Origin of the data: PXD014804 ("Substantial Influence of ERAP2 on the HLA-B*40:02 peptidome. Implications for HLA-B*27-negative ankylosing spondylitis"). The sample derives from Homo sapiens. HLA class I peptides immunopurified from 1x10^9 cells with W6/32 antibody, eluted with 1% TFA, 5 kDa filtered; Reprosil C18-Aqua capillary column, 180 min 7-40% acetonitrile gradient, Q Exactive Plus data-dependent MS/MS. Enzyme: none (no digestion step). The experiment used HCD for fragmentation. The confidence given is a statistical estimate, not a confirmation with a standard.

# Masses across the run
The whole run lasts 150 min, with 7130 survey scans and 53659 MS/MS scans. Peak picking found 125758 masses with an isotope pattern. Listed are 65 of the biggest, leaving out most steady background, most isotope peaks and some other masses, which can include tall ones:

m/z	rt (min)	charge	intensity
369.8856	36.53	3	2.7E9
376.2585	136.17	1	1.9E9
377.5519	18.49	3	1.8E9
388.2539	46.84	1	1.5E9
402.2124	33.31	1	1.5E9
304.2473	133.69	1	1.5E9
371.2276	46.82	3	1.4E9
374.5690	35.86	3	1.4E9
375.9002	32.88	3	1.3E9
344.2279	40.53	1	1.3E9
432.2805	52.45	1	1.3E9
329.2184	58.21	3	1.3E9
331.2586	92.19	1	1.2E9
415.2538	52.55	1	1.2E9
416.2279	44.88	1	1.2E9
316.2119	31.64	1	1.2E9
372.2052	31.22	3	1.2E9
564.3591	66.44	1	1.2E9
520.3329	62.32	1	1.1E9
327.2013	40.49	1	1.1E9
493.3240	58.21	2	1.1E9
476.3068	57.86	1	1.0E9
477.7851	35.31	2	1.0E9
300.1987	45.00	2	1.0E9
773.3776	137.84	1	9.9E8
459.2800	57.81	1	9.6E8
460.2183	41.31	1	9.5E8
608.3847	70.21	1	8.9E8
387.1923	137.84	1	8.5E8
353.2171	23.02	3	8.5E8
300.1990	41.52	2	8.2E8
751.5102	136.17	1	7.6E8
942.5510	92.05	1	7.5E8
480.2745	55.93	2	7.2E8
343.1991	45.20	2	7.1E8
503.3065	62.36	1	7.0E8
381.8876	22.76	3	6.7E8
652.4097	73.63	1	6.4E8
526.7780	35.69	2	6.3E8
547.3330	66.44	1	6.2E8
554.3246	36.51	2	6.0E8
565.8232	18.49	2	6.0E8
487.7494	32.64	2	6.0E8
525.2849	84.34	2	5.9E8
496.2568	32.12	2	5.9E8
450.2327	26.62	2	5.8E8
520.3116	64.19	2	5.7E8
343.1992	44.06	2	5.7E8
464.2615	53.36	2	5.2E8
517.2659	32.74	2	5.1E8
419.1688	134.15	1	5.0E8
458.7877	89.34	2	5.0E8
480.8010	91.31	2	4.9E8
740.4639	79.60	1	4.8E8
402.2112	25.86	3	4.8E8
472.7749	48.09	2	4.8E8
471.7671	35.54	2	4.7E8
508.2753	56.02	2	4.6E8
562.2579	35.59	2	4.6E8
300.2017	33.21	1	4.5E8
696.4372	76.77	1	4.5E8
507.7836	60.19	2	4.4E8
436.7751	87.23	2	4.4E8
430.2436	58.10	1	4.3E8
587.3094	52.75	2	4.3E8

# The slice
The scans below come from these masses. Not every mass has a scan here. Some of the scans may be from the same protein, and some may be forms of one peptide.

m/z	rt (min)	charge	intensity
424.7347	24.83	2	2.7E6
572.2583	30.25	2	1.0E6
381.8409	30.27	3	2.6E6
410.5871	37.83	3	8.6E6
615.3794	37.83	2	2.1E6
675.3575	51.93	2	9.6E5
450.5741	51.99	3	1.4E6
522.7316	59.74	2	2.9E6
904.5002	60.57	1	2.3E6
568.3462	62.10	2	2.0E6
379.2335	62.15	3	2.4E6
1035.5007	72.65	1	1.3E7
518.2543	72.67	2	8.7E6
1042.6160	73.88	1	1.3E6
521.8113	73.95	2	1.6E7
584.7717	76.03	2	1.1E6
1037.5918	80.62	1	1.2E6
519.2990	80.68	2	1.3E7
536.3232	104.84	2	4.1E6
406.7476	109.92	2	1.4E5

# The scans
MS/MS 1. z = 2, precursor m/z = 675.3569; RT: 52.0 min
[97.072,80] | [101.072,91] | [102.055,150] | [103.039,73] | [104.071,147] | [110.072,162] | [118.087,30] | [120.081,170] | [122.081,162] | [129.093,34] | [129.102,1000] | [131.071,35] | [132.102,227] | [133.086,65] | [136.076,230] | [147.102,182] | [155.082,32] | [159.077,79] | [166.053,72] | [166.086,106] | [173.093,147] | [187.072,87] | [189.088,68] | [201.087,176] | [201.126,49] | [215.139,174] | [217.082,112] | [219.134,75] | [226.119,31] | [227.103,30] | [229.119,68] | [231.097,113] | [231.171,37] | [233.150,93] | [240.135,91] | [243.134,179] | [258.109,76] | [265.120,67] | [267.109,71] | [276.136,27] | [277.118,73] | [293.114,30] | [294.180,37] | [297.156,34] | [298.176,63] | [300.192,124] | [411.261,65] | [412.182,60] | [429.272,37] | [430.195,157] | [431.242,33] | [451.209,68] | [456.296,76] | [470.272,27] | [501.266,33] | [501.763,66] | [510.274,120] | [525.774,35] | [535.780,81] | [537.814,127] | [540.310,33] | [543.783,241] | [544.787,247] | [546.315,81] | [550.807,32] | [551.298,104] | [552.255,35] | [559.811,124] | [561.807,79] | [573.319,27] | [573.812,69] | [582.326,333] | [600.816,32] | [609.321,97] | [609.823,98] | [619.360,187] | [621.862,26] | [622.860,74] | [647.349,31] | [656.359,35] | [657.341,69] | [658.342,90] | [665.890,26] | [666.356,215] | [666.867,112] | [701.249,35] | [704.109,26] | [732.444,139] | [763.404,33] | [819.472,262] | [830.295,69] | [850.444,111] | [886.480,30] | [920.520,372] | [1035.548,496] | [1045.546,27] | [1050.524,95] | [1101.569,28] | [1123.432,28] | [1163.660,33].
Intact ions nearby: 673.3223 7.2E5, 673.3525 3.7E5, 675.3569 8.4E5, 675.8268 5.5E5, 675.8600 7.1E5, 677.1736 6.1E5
Identified fragments:
- 1035.548: y9
- 920.520: y8
- 582.326: y10++
- 819.472: y7
- 136.076: immonium Y
- 132.102: y1
- 666.356: precursor-H2O++
- 619.360: y5
- 430.195: b4
- 102.055: immonium E
- 732.444: y6
- 300.192: y3
- 1050.524: b9
- 187.072: b2
- 159.077: a2
- 456.296: y4
- 573.812: y10-NH3++
- 412.182: b4-H2O
- 525.774: b9++
- 297.156: b3-H2O
- 1163.660: y10
- 573.319: y10-H2O++
Peptide: GEKDTSLYRPAL (99%)
From: 26S proteasome non-ATPase regulatory subunit 2 (PSMD2, Q13200)

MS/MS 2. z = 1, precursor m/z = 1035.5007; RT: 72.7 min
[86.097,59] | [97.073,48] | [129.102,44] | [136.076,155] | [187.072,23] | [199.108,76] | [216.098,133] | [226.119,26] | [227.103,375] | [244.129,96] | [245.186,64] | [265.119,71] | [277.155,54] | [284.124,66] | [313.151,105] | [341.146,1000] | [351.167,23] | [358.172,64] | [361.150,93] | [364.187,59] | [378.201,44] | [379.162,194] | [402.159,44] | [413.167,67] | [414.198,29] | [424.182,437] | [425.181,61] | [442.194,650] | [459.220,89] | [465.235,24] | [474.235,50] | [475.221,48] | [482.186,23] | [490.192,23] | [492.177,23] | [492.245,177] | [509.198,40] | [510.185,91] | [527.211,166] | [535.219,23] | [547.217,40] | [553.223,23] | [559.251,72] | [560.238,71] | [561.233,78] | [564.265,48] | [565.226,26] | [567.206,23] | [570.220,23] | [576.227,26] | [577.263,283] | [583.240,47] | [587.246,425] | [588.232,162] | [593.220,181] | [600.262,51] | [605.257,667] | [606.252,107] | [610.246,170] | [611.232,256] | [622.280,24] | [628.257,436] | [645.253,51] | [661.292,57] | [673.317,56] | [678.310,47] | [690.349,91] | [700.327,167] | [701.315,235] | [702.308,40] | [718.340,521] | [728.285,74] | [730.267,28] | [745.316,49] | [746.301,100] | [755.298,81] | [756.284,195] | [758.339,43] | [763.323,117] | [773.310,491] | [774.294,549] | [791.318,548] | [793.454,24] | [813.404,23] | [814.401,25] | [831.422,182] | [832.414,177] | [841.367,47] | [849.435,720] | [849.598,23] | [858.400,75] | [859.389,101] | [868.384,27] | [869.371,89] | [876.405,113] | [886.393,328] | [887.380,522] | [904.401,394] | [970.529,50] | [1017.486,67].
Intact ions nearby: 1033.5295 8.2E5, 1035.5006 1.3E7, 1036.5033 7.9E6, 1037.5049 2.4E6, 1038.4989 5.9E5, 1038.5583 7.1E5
Identified fragments:
- 341.146: internal-PEN
- 849.435: y7
- 605.257: internal-PENTY
- 442.194: internal-PENT
- 774.294: b7-NH3
- 791.318: b7
- 887.380: b8-NH3
- 718.340: internal-PENTYI
- 773.310: b7-H2O
- 628.257: b6
- 904.401: b8
- 886.393: b8-H2O
- 611.232: b6-NH3
- 379.162: internal-NTY
- 831.422: y7-H2O
- 832.414: y7-NH3
- 492.245: internal-NTYI
- 610.246: b6-H2O
- 527.211: b5
- 136.076: immonium Y
- 763.323: a7
- 876.405: a8
- 361.150: internal-NTY-H2O
- 510.185: b5-NH3
- 413.167: b4
- 1017.486: precursor-H2O
- 284.124: b3
- 245.186: y2
- 86.097: immonium L/I
- 600.262: a6
- 378.201: internal-TYI
- 509.198: b5-H2O
- 187.072: b2
Peptide: GEPENTYIL (99%)
From: Dynein light chain Tctex-type protein 2B (DYNLT2B, Q8WW35)

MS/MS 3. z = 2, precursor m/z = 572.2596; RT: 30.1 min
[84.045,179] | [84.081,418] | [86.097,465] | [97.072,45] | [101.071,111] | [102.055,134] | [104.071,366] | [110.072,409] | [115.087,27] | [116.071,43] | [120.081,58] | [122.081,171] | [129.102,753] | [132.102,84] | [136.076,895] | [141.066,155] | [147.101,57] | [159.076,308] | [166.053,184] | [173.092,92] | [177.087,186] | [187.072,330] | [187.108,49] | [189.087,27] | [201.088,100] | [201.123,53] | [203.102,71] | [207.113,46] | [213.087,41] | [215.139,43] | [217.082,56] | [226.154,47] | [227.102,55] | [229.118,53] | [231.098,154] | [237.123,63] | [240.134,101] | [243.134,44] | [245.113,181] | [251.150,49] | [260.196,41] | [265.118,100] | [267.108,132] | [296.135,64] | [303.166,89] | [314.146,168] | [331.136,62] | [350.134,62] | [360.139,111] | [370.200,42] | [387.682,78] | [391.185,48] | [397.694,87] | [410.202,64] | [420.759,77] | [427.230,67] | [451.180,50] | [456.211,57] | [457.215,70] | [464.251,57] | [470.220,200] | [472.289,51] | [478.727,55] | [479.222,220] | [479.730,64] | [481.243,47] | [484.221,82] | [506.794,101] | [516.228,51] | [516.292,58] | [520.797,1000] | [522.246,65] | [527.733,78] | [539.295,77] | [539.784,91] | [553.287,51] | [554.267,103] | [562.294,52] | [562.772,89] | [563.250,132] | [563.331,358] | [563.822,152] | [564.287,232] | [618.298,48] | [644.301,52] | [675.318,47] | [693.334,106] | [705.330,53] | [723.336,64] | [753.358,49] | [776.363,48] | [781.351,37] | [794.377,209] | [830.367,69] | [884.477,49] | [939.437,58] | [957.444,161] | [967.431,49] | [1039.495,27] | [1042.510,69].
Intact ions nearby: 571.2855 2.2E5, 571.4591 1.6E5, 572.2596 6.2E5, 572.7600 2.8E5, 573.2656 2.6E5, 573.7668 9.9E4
Identified fragments:
- 136.076: immonium Y
- 86.097: immonium L/I
- 110.072: immonium H
- 187.072: b2
- 159.076: a2
- 564.287: y5
- 479.222: y8++
- 794.377: y7
- 470.220: y8-H2O++
- 177.087: y2
- 84.045: immonium E-H2O
- 314.146: y3
- 957.444: y8
- 102.055: immonium E
- 563.250: precursor-H2O++
- 693.334: y6
- 397.694: y7++
- 484.221: b8++
- 527.733: b9++
- 830.367: b7
- 427.230: y4
- 296.135: y3-H2O
- 350.134: b3
- 939.437: y8-H2O
- 451.180: b4
- 967.431: b8
- 776.363: y7-H2O
- 675.318: y6-H2O
- 481.243: internal-TEHL
Peptide: GEYTEHLHSA (99%)
From: Alpha-globin transcription factor CP2 (TFCP2, Q12800) (or a close relative)

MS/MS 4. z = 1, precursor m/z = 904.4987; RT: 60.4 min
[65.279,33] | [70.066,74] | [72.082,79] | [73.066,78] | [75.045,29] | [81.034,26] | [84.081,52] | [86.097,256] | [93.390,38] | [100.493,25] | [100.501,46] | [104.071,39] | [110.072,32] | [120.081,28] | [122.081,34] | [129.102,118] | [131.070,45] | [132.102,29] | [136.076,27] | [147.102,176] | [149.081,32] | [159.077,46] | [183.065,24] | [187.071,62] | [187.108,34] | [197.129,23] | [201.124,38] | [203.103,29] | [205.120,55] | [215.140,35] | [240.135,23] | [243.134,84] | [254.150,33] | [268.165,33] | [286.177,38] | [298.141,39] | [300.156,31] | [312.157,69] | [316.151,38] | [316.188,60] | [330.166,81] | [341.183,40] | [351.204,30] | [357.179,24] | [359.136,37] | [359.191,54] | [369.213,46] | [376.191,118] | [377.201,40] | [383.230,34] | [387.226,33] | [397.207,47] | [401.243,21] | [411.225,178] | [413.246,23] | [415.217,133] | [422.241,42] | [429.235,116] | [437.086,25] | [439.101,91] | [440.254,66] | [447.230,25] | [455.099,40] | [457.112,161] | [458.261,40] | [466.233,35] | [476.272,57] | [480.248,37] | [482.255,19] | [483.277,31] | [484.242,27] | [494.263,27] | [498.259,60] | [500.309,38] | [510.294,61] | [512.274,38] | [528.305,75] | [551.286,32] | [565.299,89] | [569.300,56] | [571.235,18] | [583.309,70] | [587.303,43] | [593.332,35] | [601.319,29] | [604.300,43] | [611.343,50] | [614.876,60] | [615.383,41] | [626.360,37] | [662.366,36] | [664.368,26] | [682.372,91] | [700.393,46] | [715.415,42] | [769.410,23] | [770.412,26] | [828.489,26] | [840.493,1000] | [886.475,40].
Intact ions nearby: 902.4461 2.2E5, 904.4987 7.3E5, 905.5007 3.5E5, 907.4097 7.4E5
Identified fragments:
- 86.097: immonium L/I
- 411.225: b4-H2O
- 415.217: internal-ESVV
- 429.235: b4
- 682.372: b7-H2O
- 243.134: b2
- 330.166: b3
- 72.082: immonium V
- 528.305: b5
- 510.294: b5-H2O
- 476.272: y5
- 205.120: y2
- 359.191: y4-H2O
- 611.343: b6-H2O
- 700.393: b7
- 886.475: precursor-H2O
- 377.201: y4
- 458.261: y5-H2O
- 298.141: internal-ESV-H2O
- 286.177: internal-SVV
- 500.309: a5
- 316.151: internal-ESV
- 662.366: y7
- 215.140: a2
- 187.108: y2-H2O
- 268.165: internal-SVV-H2O
- 387.226: internal-SVVT
- 769.410: b8-H2O
- 401.243: a4
Peptide: IESVVTASV (99%)
From: Trafficking protein particle complex subunit 6A (TRAPPC6A, O75865)

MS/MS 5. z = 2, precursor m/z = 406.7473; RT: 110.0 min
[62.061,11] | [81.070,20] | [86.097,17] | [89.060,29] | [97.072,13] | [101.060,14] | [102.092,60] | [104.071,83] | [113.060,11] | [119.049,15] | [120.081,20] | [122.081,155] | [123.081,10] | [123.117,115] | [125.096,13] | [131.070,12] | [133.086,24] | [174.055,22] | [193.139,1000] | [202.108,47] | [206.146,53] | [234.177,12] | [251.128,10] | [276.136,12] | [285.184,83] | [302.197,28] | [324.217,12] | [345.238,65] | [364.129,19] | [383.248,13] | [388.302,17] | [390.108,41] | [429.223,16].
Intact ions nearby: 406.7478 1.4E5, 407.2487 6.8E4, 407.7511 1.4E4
Identified fragments: none
Peptide: unknown

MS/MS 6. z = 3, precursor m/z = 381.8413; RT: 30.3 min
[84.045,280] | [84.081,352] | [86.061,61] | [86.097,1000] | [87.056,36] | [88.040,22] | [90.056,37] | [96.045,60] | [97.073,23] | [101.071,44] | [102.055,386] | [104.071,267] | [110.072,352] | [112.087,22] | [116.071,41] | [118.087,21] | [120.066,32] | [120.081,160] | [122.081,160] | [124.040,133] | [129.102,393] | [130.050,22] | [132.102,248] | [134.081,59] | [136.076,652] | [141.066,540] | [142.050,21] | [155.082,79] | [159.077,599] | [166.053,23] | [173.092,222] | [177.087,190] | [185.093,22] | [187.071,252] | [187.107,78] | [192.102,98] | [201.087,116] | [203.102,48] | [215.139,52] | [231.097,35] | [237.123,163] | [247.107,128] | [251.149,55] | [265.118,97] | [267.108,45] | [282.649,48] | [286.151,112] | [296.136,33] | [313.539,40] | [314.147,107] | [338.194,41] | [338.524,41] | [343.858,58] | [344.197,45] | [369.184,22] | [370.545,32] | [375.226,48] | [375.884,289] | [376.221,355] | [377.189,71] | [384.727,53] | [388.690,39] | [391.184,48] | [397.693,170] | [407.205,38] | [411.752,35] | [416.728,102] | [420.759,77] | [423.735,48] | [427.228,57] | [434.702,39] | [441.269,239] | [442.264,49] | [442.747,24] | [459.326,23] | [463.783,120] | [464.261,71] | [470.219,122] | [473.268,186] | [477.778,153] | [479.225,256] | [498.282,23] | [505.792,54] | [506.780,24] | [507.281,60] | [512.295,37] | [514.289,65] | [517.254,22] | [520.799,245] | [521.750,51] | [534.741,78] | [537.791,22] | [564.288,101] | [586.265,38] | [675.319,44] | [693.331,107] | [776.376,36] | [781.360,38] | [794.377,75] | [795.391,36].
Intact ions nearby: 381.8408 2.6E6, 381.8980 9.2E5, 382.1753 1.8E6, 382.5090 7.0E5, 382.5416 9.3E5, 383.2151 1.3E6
The same neutral mass as scan 3, at another charge and at about the same time. Shared peaks include scan 3's y2, y3, y4, y5, y6, y7, y7++ and y8++.
Identified fragments:
- 86.097: immonium L/I
- 136.076: immonium Y
- 159.077: a2
- 102.055: immonium E
- 110.072: immonium H
- 84.045: immonium E-H2O
- 479.225: y8++
- 187.071: b2
- 177.087: y2
- 397.693: y7++
- 470.219: y8-H2O++
- 693.331: y6
- 314.147: y3
- 564.288: y5
- 534.741: y9-H2O++
- 794.377: y7
- 427.228: y4
- 282.649: y5++
- 675.319: y6-H2O
- 388.690: y7-H2O++
- 90.056: y1
- 776.376: y7-H2O
- 296.136: y3-H2O
- 517.254: internal-EHLH
Peptide: GEYTEHLHSA (99%)
From: Alpha-globin transcription factor CP2 (TFCP2, Q12800) (or a close relative)

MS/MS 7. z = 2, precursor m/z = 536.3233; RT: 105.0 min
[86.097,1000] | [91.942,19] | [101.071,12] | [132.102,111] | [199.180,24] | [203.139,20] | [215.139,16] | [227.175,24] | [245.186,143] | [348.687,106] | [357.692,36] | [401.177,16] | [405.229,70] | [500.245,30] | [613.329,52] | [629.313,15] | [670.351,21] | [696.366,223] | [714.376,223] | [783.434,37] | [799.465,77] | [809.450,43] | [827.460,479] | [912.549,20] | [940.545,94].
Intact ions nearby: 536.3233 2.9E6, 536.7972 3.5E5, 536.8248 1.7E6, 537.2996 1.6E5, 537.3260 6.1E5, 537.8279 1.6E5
Identified fragments:
- 86.097: immonium L/I
- 827.460: b7
- 714.376: b6
- 696.366: b6-H2O
- 245.186: y2
- 132.102: y1
- 348.687: b6-H2O++
- 940.545: b8
- 799.465: a7
- 405.229: b7-H2O++
- 613.329: b5
- 809.450: b7-H2O
- 357.692: b6++
- 500.245: b4
- 227.175: y2-H2O
- 912.549: a8
- 215.139: internal-LT
- 401.177: b3
Peptide: REDVLTLLL (99%)
From: 26S proteasome non-ATPase regulatory subunit 2 (PSMD2, Q13200)

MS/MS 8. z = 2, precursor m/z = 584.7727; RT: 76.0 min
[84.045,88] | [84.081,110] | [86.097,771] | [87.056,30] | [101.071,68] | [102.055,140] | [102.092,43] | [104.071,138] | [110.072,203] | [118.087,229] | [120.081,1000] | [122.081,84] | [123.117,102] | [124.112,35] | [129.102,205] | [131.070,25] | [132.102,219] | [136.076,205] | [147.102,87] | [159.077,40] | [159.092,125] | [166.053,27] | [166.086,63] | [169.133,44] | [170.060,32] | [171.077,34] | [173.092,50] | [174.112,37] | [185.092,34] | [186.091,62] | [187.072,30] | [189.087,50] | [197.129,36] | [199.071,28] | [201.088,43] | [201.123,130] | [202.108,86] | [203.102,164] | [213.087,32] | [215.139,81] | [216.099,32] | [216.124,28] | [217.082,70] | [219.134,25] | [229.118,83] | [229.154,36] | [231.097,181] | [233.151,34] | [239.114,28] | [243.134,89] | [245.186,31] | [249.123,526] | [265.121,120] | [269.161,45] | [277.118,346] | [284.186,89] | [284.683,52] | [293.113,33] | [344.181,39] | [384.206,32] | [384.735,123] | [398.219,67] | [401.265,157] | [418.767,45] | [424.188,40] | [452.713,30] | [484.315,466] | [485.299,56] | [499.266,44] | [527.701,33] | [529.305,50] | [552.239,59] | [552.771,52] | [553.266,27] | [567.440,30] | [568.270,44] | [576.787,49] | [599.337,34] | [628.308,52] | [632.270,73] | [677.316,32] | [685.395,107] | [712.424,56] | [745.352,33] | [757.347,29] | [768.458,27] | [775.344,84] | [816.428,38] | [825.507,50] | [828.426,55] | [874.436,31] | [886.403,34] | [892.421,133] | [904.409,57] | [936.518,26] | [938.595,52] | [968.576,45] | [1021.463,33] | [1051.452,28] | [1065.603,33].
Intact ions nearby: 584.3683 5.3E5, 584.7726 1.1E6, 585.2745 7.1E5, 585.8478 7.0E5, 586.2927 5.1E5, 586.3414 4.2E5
Identified fragments:
- 120.081: immonium F
- 86.097: immonium L/I
- 249.123: a2
- 277.118: b2
- 118.087: y1
- 110.072: immonium H
- 102.055: immonium E
- 892.421: y7
- 201.123: y2-CH4SO
- 265.121: y2
- 84.045: immonium E-H2O
- 632.270: y5
- 398.219: internal-FLH
- 904.409: b7
- 828.426: y7-CH4SO
- 552.771: precursor-CH4SO++
- 568.270: y5-CH4SO
- 499.266: internal-FLHT
- 424.188: b3
- 886.403: b7-H2O
- 1021.463: y8
- 745.352: y6
- 452.713: b7++
- 1051.452: b8
Peptide: FEFLHTEM(ox)V (99%)
From: Trafficking protein particle complex subunit 6A (TRAPPC6A, O75865)

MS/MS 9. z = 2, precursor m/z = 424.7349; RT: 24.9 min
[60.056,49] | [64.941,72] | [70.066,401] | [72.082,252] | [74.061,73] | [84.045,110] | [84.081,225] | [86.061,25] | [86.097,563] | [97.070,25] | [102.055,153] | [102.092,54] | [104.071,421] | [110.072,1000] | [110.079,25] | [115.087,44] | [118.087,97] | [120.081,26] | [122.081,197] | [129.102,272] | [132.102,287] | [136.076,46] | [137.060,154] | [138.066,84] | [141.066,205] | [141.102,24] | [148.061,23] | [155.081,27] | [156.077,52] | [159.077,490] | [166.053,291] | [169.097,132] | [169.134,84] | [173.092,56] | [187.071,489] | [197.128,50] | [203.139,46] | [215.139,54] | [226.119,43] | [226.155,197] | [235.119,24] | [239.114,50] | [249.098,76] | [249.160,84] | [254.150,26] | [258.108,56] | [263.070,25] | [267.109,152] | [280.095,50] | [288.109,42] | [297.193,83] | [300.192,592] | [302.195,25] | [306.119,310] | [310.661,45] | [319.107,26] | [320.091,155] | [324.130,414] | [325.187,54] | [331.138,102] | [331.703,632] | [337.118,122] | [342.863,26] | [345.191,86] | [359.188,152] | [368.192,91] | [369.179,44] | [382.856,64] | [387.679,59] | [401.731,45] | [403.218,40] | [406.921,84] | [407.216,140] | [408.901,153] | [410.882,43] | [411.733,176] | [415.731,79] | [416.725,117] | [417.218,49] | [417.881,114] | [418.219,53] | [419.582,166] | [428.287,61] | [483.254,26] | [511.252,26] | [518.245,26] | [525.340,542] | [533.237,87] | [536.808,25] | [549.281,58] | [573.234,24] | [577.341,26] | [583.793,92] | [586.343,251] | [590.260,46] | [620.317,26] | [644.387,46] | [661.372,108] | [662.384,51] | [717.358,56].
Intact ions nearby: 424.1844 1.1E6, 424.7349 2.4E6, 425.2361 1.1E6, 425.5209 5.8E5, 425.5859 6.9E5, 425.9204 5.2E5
Identified fragments:
- 110.072: immonium H
- 331.703: y6++
- 300.192: y3
- 86.097: immonium L/I
- 525.340: y5
- 159.077: a2
- 187.071: b2
- 324.130: b3
- 70.066: immonium P
- 306.119: b3-H2O
- 132.102: y1
- 84.081: immonium K-NH3
- 226.155: internal-PK
- 102.055: immonium E
- 267.109: internal-EH
- 359.188: b7++
- 169.097: internal-PA
- 84.045: immonium E-H2O
- 297.193: internal-KPA
- 415.731: precursor-H2O++
- 249.098: internal-EH-H2O
- 428.287: y4
- 549.281: b5
- 239.114: internal-EH-CO
- 203.139: y2
- 141.102: internal-PA-CO
- 235.119: internal-HP
Peptide: GEHPKPAL (99%)
From: Semaphorin-4D (SEMA4D, Q92854)

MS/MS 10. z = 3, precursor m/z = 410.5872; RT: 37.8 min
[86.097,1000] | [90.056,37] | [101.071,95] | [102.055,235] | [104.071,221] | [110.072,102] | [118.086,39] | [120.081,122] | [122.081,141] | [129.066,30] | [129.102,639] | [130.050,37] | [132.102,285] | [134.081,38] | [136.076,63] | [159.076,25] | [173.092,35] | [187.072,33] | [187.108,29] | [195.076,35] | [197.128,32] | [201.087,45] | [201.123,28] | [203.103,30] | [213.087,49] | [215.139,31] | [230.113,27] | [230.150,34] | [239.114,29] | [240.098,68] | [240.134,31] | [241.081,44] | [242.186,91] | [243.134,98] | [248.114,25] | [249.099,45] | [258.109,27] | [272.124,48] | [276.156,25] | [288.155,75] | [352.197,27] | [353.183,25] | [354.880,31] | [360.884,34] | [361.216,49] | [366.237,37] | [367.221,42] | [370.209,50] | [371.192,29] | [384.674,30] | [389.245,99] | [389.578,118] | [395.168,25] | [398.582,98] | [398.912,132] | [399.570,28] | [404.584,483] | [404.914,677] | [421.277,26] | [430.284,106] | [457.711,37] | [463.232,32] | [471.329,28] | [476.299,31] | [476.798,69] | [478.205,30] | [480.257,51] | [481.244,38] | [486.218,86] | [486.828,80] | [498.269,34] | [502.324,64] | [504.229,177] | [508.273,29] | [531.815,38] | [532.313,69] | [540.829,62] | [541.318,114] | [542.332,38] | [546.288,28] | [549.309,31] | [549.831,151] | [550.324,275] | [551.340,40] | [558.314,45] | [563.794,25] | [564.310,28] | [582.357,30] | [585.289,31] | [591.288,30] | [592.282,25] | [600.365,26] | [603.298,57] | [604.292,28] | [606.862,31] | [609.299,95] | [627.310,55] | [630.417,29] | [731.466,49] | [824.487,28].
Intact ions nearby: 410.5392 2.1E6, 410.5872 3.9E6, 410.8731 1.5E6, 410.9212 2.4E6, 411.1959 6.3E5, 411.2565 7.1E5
Identified fragments:
- 86.097: immonium L/I
- 404.914: precursor-NH3+++
- 404.584: precursor-H2O+++
- 132.102: y1
- 102.055: immonium E
- 549.831: b9++
- 541.318: b9-NH3++
- 430.284: y7++
- 243.134: y2-H2O
- 101.071: a1
- 242.186: internal-IK
- 486.828: y8++
- 476.798: b8-NH3++
- 240.098: b2-H2O
- 502.324: y4
- 540.829: b9-H2O++
- 731.466: y6
- 241.081: b2-NH3
- 366.237: y6++
- 230.150: internal-KT
- 476.299: b8-H2O++
- 371.192: b3
- 630.417: y5
- 471.329: internal-IKTK
- 824.487: b7-NH3
- 230.113: a2
- 258.109: b2
- 421.277: y7-H2O++
- 353.183: b3-H2O
Peptide: QEIKTKIKEL (99%)
From: Heat shock protein 105 kDa (HSPH1, Q92598)

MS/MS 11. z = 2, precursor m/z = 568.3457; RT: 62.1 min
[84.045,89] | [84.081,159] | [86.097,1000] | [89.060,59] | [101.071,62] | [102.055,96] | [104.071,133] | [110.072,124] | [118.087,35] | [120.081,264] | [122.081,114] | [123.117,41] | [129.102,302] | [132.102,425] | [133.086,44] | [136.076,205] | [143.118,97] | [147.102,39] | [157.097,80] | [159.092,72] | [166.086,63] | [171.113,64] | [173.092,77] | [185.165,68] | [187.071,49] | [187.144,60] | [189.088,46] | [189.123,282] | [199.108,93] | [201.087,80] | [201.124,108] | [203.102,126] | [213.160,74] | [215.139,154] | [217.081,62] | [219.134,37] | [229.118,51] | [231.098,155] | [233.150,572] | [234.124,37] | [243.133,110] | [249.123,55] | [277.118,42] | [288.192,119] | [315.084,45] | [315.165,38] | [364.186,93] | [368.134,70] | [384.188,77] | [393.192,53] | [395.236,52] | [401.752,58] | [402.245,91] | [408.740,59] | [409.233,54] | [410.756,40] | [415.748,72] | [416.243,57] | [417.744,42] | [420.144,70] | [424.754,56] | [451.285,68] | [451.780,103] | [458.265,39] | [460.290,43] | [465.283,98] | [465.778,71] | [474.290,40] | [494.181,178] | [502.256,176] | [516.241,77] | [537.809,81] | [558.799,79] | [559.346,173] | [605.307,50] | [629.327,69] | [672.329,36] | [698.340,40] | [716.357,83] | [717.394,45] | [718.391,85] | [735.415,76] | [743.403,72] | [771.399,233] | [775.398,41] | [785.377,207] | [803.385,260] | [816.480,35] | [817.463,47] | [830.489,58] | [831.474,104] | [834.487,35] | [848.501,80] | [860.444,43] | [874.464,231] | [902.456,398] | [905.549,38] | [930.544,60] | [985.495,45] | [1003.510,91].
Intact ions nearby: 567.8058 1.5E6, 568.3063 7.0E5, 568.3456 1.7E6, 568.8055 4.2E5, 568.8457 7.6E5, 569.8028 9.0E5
Identified fragments:
- 86.097: immonium L/I
- 132.102: y1
- 189.123: y2
- 559.346: precursor-H2O++
- 84.081: immonium K-NH3
- 110.072: immonium H
- 288.192: y3
- 831.474: b7-NH3
- 465.283: b8-H2O++
- 102.055: immonium E
- 84.045: immonium E-H2O
- 718.391: b6-NH3
- 848.501: b7
- 735.415: b6
- 415.748: b7-H2O++
- 465.778: b8-NH3++
- 171.113: y2-H2O
- 101.071: a1
- 930.544: b8-NH3
- 830.489: b7-H2O
- 416.243: b7-NH3++
- 424.754: b7++
- 605.307: b5-NH3
- 474.290: b8++
Peptide: QEHKVIIVGL (90%)
From: ADP-ribosylation factor-like protein 5B (ARL5B, Q96KC2) (or a close relative)

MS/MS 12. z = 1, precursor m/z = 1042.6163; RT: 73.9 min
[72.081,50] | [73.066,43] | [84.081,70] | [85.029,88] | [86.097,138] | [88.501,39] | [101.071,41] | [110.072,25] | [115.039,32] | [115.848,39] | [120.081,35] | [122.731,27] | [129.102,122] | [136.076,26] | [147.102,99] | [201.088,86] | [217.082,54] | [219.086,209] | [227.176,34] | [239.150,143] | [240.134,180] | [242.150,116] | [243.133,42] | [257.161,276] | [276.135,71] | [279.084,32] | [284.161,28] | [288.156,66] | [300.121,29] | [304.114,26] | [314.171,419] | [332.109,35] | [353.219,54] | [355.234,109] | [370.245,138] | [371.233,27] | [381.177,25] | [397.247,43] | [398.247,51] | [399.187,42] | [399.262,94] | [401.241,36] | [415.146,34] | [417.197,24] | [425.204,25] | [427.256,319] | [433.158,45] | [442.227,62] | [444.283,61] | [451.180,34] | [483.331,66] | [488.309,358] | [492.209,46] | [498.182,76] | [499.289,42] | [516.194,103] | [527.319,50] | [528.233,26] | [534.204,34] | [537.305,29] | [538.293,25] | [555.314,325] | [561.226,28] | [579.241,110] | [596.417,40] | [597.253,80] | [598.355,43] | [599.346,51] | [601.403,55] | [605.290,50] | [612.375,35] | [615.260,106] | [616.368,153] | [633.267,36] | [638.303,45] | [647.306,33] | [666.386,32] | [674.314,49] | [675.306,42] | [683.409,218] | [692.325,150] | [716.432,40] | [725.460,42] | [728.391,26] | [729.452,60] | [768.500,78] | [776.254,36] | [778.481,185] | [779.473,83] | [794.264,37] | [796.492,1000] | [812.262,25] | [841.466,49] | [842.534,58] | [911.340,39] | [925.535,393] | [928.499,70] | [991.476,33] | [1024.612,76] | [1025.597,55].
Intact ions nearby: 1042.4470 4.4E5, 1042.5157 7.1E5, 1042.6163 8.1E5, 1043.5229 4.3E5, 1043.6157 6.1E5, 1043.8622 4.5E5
Identified fragments:
- 796.492: b7
- 314.171: b3
- 925.535: b8
- 488.309: y4
- 555.314: b5
- 427.256: b4
- 257.161: internal-QK
- 683.409: b6
- 778.481: b7-H2O
- 616.368: y5
- 86.097: immonium L/I
- 370.245: internal-LQK
- 242.150: internal-LQ
- 355.234: internal-LLQ
- 399.262: a4
- 201.088: b2
- 779.473: b7-NH3
- 768.500: a7
- 1024.612: precursor-H2O
- 84.081: immonium K-NH3
- 483.331: internal-LLQK
- 729.452: y6
- 842.534: y7
- 1025.597: precursor-NH3
- 527.319: a5
- 72.081: immonium V
- 598.355: y5-H2O
- 499.289: internal-QKIE
- 243.133: internal-EL
- 101.071: immonium Q
- 227.176: internal-LL
- 666.386: b6-NH3
- 537.305: b5-H2O
Peptide: AELLQKIEV (99%)
From: Heat shock protein 105 kDa (HSPH1, Q92598)

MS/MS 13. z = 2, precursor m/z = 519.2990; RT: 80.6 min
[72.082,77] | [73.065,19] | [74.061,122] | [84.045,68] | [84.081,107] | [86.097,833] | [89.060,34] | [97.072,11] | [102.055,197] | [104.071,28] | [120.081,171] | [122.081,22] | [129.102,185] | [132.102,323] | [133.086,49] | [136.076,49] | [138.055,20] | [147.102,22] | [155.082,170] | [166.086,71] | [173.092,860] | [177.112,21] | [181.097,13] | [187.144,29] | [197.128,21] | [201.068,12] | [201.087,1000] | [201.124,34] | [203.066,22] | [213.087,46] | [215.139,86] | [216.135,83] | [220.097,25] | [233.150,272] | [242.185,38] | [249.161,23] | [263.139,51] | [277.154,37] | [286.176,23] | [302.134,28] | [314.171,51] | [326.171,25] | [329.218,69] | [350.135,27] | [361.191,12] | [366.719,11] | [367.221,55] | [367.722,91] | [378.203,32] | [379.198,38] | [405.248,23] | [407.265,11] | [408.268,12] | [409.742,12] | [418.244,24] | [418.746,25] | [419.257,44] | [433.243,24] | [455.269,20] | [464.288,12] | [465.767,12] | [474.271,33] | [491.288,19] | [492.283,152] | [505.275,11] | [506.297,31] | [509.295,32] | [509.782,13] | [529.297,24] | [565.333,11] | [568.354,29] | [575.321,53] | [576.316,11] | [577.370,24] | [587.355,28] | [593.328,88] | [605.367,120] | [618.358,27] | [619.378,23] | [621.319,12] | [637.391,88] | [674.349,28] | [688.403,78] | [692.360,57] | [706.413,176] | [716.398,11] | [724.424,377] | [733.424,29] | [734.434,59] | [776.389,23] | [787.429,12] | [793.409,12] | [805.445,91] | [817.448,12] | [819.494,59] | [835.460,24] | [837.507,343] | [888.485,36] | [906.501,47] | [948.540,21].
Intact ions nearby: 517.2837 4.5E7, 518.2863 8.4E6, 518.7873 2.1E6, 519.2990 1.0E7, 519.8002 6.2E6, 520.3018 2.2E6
Identified fragments:
- 201.087: b2
- 173.092: a2
- 86.097: immonium L/I
- 724.424: y6
- 837.507: y7
- 132.102: y1
- 233.150: y2
- 102.055: immonium E
- 706.413: y6-H2O
- 492.283: internal-ISKY
- 74.061: immonium T
- 84.081: immonium K-NH3
- 805.445: b7
- 637.391: y5
- 215.139: y2-H2O
- 216.135: internal-SK
- 329.218: internal-ISK
- 84.045: immonium E-H2O
- 819.494: y7-H2O
- 692.360: b6
- 314.171: b3
- 136.076: immonium Y
- 419.257: y7++
- 379.198: internal-SKY
- 277.154: internal-YL
- 888.485: b8-H2O
- 201.124: internal-IS
- 378.203: internal-YLT
- 509.295: y4
- 506.297: internal-KYLT
- 674.349: b6-H2O
- 529.297: b5
- 249.161: internal-YL-CO
- 286.176: a3
- 405.248: internal-KYL
- 619.378: y5-H2O
- 948.540: y8-H2O
- 491.288: y4-H2O
- 787.429: b7-H2O
Peptide: AEISKYLTL (99%)
From: ADP-ribosylation factor-like protein 5B (ARL5B, Q96KC2)
Another precursor seems to contribute: SDFALKNPF, charge 2, m/z 519.77; its peaks: y1 166.086, b2 203.066, y2 263.139, b3 350.135, y4 505.275, y5 618.358, b7 776.389

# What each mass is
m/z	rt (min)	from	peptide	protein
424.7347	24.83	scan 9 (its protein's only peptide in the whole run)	GEHPKPAL	SEMA4D (rests on one peptide)
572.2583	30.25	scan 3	GEYTEHLHSA	TFCP2 (or a close relative)
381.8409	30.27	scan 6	GEYTEHLHSA	TFCP2 (or a close relative)
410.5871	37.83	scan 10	QEIKTKIKEL	HSPH1
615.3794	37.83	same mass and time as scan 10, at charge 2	QEIKTKIKEL	HSPH1
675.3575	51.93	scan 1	GEKDTSLYRPAL	PSMD2
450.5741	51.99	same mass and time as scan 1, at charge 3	GEKDTSLYRPAL	PSMD2
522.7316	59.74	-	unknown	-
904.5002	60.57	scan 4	IESVVTASV	TRAPPC6A
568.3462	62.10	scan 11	QEHKVIIVGL	ARL5B (or a close relative)
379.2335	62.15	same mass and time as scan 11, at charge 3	QEHKVIIVGL	ARL5B (or a close relative)
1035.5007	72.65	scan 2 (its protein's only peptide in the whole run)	GEPENTYIL	DYNLT2B (rests on one peptide)
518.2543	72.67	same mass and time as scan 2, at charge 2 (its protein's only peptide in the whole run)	GEPENTYIL	DYNLT2B (rests on one peptide)
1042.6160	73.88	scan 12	AELLQKIEV	HSPH1
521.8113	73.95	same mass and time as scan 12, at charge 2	AELLQKIEV	HSPH1
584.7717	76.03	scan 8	FEFLHTEM(ox)V	TRAPPC6A
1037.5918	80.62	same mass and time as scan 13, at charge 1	AEISKYLTL	ARL5B
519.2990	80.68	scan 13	AEISKYLTL	ARL5B
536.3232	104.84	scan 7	REDVLTLLL	PSMD2
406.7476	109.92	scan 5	unknown	-

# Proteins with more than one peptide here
- Scans 1 and 7: 2 peptides of 26S proteasome non-ATPase regulatory subunit 2 (PSMD2, Q13200). These scans cover residues 64-75 and 494-502 of its 908 residues.
- Scans 4 and 8: 2 peptides of Trafficking protein particle complex subunit 6A (TRAPPC6A, O75865). These scans cover residues 7-15 and 136-144 of its 159 residues.
- Scans 10 and 12: 2 peptides of Heat shock protein 105 kDa (HSPH1, Q92598). These scans cover residues 311-319 and 783-792 of its 858 residues.
- Scans 11 and 13: 2 peptides of ADP-ribosylation factor-like protein 5B (ARL5B, Q96KC2). These scans cover residues 15-24 and 136-144 of its 179 residues. 1 of the peptides could also come from a close relative.